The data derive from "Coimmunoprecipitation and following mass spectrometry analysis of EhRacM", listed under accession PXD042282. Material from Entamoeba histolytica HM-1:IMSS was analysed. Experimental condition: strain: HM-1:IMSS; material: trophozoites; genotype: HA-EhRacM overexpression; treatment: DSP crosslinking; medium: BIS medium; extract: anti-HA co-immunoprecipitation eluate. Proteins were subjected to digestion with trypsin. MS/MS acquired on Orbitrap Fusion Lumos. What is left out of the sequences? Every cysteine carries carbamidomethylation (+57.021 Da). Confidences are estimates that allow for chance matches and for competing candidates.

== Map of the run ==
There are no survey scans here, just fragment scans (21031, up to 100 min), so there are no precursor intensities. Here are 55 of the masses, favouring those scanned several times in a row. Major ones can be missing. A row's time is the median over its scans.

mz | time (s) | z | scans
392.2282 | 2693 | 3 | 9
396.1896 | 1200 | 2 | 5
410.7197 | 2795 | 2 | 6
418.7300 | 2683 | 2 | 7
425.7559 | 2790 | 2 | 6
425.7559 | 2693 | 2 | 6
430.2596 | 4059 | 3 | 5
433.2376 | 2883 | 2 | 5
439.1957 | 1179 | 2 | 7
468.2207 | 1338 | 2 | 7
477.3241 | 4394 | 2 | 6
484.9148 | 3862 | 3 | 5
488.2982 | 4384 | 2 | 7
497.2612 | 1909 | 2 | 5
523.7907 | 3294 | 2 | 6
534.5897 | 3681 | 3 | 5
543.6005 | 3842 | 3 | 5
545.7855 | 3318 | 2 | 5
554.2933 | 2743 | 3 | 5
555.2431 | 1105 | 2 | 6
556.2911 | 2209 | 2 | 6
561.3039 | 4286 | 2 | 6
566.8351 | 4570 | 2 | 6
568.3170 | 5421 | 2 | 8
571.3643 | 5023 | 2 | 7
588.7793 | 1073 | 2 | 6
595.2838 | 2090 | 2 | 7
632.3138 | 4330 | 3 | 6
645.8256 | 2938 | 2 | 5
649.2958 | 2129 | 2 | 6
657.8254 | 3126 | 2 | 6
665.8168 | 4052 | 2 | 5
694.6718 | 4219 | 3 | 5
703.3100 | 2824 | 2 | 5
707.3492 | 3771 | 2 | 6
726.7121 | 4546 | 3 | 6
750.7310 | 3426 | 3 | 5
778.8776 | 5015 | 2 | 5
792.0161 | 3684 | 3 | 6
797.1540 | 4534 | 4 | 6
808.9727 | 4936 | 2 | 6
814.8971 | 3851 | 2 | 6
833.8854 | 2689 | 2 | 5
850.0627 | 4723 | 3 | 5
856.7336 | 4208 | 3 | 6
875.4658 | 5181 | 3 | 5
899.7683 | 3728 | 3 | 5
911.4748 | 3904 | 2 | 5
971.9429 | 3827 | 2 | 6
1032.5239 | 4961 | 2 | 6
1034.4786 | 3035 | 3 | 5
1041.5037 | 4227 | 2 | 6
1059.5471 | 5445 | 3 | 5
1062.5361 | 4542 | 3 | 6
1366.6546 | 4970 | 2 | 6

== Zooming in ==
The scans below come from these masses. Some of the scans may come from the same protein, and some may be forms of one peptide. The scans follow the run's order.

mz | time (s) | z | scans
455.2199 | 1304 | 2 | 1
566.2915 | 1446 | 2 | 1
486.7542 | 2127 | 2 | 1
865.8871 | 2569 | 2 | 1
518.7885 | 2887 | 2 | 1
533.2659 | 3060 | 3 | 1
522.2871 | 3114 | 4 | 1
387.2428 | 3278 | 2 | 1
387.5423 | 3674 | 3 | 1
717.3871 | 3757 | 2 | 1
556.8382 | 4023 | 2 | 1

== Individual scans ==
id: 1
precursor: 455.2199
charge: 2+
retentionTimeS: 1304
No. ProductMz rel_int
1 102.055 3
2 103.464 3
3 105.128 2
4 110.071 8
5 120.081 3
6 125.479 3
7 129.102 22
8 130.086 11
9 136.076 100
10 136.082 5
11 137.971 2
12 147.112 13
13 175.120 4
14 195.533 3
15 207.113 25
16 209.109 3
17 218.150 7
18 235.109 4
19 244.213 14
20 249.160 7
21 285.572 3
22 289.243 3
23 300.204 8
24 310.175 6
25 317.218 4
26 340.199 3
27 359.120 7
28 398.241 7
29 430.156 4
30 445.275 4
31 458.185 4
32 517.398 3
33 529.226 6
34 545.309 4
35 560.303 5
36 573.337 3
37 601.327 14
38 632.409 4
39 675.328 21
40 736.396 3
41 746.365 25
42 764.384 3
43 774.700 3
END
Annotated peaks:
147.11 → y1
218.15 → y2
317.22 → y3
445.28 → y4
560.30 → y5
675.33 → y6
746.37 → y7
235.11 → b2
129.10 → y1-H2O
130.09 → y1-NH3
207.11 → a2
359.12 → internal-DDQ
430.16 → internal-ADDQ
458.19 → internal-DDQV
136.08 → imm(Y)
Ranking: {"YADDQVAK": 0.99}

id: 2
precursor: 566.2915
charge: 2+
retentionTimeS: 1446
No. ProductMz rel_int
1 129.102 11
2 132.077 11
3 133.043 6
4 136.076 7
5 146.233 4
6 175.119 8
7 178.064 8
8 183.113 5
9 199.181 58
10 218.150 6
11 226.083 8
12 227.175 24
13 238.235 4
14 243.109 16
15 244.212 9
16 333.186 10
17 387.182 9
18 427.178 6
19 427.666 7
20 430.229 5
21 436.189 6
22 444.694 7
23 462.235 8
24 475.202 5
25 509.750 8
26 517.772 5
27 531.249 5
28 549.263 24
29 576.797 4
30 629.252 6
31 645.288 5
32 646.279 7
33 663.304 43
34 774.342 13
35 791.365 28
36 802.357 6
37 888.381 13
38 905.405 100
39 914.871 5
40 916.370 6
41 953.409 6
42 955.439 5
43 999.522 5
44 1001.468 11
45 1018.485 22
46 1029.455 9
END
Annotated peaks:
175.12 → y1
333.19 → y3
462.24 → y4
549.26 → y5
663.30 → y6
791.37 → y7
905.41 → y8
1018.49 → y9
509.75 → y9++
227.18 → b2
531.25 → y5-H2O
645.29 → y6-H2O
646.28 → y6-NH3
774.34 → y7-NH3
387.18 → y7-H2O++
888.38 → y8-NH3
444.69 → y8-NH3++
1001.47 → y9-NH3
199.18 → a2
243.11 → internal-NQ
Ranking: {"ILNQNSEASR": 0.99}

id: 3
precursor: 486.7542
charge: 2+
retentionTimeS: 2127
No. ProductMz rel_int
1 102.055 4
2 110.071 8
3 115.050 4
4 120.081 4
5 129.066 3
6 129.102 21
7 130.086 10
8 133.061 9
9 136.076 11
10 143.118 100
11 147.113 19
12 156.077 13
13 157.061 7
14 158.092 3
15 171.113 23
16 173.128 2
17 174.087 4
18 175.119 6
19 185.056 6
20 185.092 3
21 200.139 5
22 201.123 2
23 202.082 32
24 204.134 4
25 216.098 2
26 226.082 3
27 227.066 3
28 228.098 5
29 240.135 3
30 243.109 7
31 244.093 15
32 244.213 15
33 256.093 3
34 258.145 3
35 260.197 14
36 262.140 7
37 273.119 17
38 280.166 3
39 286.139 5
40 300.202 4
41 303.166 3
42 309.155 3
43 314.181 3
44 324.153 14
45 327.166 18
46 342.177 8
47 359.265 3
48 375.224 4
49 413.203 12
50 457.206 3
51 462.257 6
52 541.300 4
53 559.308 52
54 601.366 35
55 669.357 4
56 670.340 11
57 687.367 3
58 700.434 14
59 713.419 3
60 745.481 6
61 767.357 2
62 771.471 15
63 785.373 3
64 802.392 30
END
Annotated peaks:
147.11 → y1
262.14 → y2
375.22 → y3
462.26 → y4
559.31 → y5
687.37 → y6
802.39 → y7
171.11 → b2
286.14 → b3
129.10 → y1-H2O
130.09 → y1-NH3
541.30 → y5-H2O
669.36 → y6-H2O
670.34 → y6-NH3
785.37 → y7-NH3
143.12 → a2
258.15 → a3
173.13 → internal-SL-CO
185.09 → internal-PS
201.12 → internal-SL
216.10 → internal-DQ-CO
244.09 → internal-DQ
413.20 → internal-PSLD
Ranking: {"GIDQPSLDK": 0.99}
Probable second peptide in the scan: SNAVGNAVLK, 2+, precursor 486.78. Ions: b2 202.08, y2 260.20, b3 273.12, y3 359.27, y6 601.37, y7 700.43, y8 771.47

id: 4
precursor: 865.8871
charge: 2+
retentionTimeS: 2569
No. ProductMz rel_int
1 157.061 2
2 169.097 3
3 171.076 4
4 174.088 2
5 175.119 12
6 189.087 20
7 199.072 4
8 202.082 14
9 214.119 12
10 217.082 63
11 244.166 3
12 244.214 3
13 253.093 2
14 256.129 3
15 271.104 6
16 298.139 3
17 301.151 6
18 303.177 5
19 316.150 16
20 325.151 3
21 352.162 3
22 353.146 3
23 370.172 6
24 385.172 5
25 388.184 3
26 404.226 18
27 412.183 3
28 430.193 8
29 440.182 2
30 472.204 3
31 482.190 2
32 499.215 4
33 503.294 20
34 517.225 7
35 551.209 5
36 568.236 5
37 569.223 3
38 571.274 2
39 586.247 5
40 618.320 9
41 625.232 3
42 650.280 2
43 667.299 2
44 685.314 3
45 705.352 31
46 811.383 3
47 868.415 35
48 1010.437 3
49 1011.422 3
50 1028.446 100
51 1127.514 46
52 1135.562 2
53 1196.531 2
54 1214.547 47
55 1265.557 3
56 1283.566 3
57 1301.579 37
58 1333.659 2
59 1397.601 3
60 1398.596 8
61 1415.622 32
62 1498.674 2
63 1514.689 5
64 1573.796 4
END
Annotated peaks:
175.12 → y1
303.18 → y2
404.23 → y3
503.29 → y4
618.32 → y5
705.35 → y6
868.42 → y7
1028.45 → y8
1127.51 → y9
1214.55 → y10
1301.58 → y11
1415.62 → y12
1514.69 → y13
217.08 → b2
316.15 → b3
430.19 → b4
517.23 → b5
1010.44 → y8-H2O
1011.42 → y8-NH3
1196.53 → y10-H2O
1283.57 → y11-H2O
1397.60 → y12-H2O
1398.60 → y12-NH3
199.07 → b2-H2O
298.14 → b3-H2O
412.18 → b4-H2O
499.22 → b5-H2O
586.25 → b6-H2O
685.31 → b7-H2O
189.09 → a2
174.09 → internal-NS-CO
202.08 → internal-NS
214.12 → internal-VN
301.15 → internal-VNS
388.18 → internal-VNSS
Ranking: {"SEVNSSVCYSDVTQR": 0.99}

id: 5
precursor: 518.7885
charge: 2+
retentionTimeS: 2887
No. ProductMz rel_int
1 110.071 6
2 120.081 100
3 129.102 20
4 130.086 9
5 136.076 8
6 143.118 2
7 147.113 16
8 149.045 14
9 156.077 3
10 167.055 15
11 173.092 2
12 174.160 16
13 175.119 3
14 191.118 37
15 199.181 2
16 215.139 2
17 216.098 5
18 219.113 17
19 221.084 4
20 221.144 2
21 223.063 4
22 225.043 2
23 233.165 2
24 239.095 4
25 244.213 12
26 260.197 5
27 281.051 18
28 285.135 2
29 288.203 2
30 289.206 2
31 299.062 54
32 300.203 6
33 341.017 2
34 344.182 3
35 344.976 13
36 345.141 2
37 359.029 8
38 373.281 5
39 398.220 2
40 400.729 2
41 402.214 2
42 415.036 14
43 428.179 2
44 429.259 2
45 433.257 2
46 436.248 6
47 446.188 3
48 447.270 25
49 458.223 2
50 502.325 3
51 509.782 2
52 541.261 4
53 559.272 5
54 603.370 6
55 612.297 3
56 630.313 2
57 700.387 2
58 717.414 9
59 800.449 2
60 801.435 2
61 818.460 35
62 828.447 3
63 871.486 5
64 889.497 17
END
Annotated peaks:
147.11 → y1
260.20 → y2
373.28 → y3
502.33 → y4
603.37 → y5
717.41 → y6
818.46 → y7
889.50 → y8
219.11 → b2
129.10 → y1-H2O
130.09 → y1-NH3
700.39 → y6-NH3
800.45 → y7-H2O
801.44 → y7-NH3
400.73 → y7-H2O++
871.49 → y8-H2O
436.25 → y8-H2O++
191.12 → a2
509.78 → precursor-H2O++
173.09 → internal-AT
216.10 → internal-TN
344.18 → internal-TEL
345.14 → internal-NTE
446.19 → internal-TNTE
458.22 → internal-NTEL
120.08 → imm(F)
Ranking: {"FATNTELIK": 0.99}

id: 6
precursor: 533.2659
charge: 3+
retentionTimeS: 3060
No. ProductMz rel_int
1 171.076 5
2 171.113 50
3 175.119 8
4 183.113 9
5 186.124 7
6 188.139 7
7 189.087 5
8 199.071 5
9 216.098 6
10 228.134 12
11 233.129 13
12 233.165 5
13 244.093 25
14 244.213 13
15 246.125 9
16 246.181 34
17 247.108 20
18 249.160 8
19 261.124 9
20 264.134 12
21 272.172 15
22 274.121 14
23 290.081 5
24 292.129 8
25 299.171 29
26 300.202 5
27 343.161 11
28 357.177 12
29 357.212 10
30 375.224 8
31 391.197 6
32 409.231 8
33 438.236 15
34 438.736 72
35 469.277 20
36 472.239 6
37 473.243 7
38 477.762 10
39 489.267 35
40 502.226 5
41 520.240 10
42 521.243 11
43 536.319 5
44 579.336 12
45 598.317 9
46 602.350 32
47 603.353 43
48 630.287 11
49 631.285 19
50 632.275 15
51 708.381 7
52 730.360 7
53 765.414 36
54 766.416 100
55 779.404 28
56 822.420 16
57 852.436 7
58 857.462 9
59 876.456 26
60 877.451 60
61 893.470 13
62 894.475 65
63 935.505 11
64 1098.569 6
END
Annotated peaks:
175.12 → y1
272.17 → y2
409.23 → y3
579.34 → y5
708.38 → y6
822.42 → y7
935.51 → y8
1098.57 → y9
598.32 → y10++
274.12 → b2
246.13 → a2
Ranking: {"LCEPYLNEGIHPR": 0.90}

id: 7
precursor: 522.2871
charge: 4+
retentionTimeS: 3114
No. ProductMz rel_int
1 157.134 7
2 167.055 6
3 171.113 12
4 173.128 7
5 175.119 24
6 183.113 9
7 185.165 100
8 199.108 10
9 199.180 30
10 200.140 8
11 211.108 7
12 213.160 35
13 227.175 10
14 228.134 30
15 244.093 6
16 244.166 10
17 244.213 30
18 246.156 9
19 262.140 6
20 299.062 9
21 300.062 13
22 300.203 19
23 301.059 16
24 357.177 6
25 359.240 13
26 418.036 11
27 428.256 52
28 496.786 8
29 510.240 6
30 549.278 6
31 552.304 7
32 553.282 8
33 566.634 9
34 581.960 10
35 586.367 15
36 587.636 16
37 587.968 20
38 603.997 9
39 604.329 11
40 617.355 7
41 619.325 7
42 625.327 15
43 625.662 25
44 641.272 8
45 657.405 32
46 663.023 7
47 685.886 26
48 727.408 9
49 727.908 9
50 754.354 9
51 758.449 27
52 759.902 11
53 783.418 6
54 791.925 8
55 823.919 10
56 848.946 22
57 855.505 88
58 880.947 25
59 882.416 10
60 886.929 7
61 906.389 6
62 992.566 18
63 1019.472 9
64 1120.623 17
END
Annotated peaks:
175.12 → y1
246.16 → y2
359.24 → y3
586.37 → y5
657.41 → y6
758.45 → y7
855.51 → y8
428.26 → y8++
992.57 → y9
496.79 → y9++
1120.62 → y10
617.36 → y11++
685.89 → y12++
823.92 → y14++
880.95 → y15++
587.64 → y15+++
625.33 → y16+++
663.02 → y17+++
213.16 → b2
791.93 → y14-CH4SO++
848.95 → y15-CH4SO++
552.30 → b5-NH3
185.17 → a2
171.11 → internal-PT-CO
199.11 → internal-PT
199.18 → internal-LL-CO
200.14 → internal-LN-CO
227.18 → internal-LL
228.13 → internal-LN
244.09 → internal-NE
357.18 → internal-LNE
587.97 → y15+++ isotope
625.66 → y16+++ isotope
Ranking: {"VLLNEM[Oxidation]HIQHPTANLIAR": 0.99}

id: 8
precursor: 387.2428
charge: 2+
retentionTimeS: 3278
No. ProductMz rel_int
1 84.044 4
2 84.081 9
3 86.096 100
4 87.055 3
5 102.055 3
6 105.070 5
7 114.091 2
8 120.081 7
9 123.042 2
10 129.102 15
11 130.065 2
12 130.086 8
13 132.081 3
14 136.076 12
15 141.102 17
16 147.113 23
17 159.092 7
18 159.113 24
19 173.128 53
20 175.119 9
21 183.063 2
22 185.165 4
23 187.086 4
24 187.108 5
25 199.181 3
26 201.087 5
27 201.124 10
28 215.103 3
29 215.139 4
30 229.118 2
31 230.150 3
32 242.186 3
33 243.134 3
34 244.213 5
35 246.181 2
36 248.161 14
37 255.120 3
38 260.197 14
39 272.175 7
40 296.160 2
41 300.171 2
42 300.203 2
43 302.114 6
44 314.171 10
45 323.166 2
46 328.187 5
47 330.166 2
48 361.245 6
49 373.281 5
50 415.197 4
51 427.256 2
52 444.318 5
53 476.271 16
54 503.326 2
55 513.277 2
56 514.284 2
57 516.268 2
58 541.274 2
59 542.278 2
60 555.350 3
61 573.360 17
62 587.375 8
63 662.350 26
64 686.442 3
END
Annotated peaks:
147.11 → y1
260.20 → y2
373.28 → y3
444.32 → y4
573.36 → y5
686.44 → y6
201.12 → b2
330.17 → b3
514.28 → b5
129.10 → y1-H2O
130.09 → y1-NH3
242.19 → y2-H2O
555.35 → y5-H2O
173.13 → a2
201.09 → internal-EA
215.14 → internal-LE-CO
243.13 → internal-LE
296.16 → internal-LEA-H2O
314.17 → internal-LEA
427.26 → internal-LEAI
84.04 → imm(E-H2O)
84.08 → imm(K-NH3)
86.10 → imm(L/I)
102.06 → imm(E)
Ranking: {"SLEAILK": 0.45, "SLEALLK": 0.45}

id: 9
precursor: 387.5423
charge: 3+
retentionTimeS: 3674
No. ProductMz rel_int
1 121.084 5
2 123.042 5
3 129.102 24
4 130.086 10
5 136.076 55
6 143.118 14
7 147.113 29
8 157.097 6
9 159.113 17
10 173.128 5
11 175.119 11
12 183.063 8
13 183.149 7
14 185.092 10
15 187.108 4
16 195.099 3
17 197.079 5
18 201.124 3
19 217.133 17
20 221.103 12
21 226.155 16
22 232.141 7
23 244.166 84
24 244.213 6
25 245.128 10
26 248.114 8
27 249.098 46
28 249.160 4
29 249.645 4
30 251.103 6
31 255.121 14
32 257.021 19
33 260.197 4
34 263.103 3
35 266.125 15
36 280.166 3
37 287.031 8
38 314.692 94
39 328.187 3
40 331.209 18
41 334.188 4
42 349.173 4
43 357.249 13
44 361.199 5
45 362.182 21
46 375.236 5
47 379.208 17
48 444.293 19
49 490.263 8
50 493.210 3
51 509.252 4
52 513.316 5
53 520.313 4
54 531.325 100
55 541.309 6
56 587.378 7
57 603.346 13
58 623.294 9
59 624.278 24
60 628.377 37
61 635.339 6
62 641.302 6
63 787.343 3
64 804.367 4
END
Annotated peaks:
147.11 → y1
244.17 → y2
357.25 → y3
520.31 → y4
635.34 → y5
266.13 → b2
379.21 → b3
641.30 → b5
804.37 → b6
129.10 → y1-H2O
130.09 → y1-NH3
226.16 → y2-H2O
248.11 → b2-H2O
249.10 → b2-NH3
361.20 → b3-H2O
362.18 → b3-NH3
509.25 → b4-NH3
623.29 → b5-H2O
624.28 → b5-NH3
787.34 → b6-NH3
136.08 → imm(Y)
Ranking: {"QHLFDYLPK": 0.99}

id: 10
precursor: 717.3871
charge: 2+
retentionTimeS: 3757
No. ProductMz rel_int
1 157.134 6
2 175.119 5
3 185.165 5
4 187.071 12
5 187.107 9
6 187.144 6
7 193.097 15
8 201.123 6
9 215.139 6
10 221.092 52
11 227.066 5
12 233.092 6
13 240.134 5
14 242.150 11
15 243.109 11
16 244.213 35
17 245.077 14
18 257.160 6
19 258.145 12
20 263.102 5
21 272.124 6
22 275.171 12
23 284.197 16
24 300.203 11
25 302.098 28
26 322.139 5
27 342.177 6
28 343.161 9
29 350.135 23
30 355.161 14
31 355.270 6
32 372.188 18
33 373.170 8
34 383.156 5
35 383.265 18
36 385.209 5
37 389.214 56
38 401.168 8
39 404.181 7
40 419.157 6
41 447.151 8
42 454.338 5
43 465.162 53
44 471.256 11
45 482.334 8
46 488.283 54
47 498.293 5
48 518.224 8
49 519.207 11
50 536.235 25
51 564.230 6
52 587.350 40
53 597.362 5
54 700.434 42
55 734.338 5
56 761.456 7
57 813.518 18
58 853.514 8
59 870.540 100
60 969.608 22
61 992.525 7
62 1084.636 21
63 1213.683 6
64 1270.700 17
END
Annotated peaks:
275.17 → y2
389.21 → y3
488.28 → y4
587.35 → y5
700.43 → y6
813.52 → y7
870.54 → y8
969.61 → y9
1084.64 → y10
1213.68 → y11
1270.70 → y12
221.09 → b2
350.14 → b3
465.16 → b4
564.23 → b5
734.34 → b7
257.16 → y2-H2O
258.15 → y2-NH3
372.19 → y3-NH3
471.26 → y4-NH3
853.51 → y8-NH3
447.15 → b4-H2O
193.10 → a2
322.14 → a3
536.24 → a5
187.07 → internal-GE
227.07 → internal-ED-H2O
243.11 → internal-NQ
245.08 → internal-ED
272.12 → internal-DVG
284.20 → internal-GLL
302.10 → internal-GED
342.18 → internal-VNQ
383.27 → internal-VGLL
385.21 → internal-DVGL
401.17 → internal-GEDV
Ranking: {"YGEDVGLLVVNQK": 0.99}

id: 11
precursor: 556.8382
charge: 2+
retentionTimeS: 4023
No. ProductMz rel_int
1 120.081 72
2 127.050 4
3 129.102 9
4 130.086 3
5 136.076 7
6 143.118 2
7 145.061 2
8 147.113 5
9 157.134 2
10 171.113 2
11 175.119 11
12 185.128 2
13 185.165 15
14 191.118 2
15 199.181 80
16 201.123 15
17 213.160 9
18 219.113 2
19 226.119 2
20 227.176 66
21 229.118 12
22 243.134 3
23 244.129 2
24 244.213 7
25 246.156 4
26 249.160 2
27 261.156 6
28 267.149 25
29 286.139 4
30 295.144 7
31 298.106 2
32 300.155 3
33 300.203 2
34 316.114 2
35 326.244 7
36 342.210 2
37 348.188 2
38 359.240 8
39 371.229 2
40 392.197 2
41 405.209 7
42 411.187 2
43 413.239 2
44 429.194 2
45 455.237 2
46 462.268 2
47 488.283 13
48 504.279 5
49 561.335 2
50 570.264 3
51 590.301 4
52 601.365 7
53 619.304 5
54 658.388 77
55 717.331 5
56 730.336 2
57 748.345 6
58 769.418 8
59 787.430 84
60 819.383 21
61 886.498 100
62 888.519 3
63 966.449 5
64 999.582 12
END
Annotated peaks:
175.12 → y1
246.16 → y2
359.24 → y3
488.28 → y4
601.37 → y5
658.39 → y6
787.43 → y7
886.50 → y8
999.58 → y9
227.18 → b2
326.24 → b3
342.21 → y3-NH3
769.42 → y7-H2O
199.18 → a2
143.12 → internal-GI-CO
157.13 → internal-LA-CO
171.11 → internal-GI
185.13 → internal-LA
185.17 → internal-LV-CO
201.12 → internal-VE-CO
213.16 → internal-LV
229.12 → internal-VE
243.13 → internal-IE
286.14 → internal-VEG
300.16 → internal-EGI
413.24 → internal-GIEL
Ranking: {"LLVEGIELAR": 0.99}
Probable second peptide in the scan: GDQM[Oxidation]ALFAVFDGHGGK, 3+, precursor 555.93. Ions: y1 147.11, y3 261.16, y5 455.24, y6 570.26, y7 717.33

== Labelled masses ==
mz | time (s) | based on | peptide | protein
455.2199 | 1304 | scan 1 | YADDQVAK | Chaperonin-containing TCP-1, zeta subunit, putative (C4LVW6)
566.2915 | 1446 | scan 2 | ILNQNSEASR | Chaperonin-containing TCP-1, zeta subunit, putative (C4LVW6)
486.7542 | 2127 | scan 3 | GIDQPSLDK | Chaperonin-containing TCP-1, zeta subunit, putative (C4LVW6)
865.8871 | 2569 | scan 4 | SEVNSSVCYSDVTQR | Chaperonin-containing TCP-1, zeta subunit, putative (C4LVW6)
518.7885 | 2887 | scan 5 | FATNTELIK | Chaperonin-containing TCP-1, zeta subunit, putative (C4LVW6)
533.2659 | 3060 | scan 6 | LCEPYLNEGIHPR | Chaperonin-containing TCP-1, zeta subunit, putative (C4LVW6)
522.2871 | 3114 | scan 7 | VLLNEM[Oxidation]HIQHPTANLIAR | Chaperonin-containing TCP-1, zeta subunit, putative (C4LVW6)
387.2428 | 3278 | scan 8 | SLEAILK (I or L uncertain) | Chaperonin-containing TCP-1, zeta subunit, putative (C4LVW6)
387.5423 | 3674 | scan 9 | QHLFDYLPK | Chaperonin-containing TCP-1, zeta subunit, putative (C4LVW6)
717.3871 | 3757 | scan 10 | YGEDVGLLVVNQK | Chaperonin-containing TCP-1, zeta subunit, putative (C4LVW6)
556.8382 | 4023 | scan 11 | LLVEGIELAR | Chaperonin-containing TCP-1, zeta subunit, putative (C4LVW6)

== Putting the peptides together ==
- Scans 1, 2, 3, 4, 5, 6, 7, 8, 9, 10 and 11: 11 peptides of Chaperonin-containing TCP-1, zeta subunit, putative (EHI_125800, C4LVW6). These scans cover residues 6-15, 29-35, 62-79, 105-136, 200-208, 242-256, 266-273 and 285-306 of its 540 residues.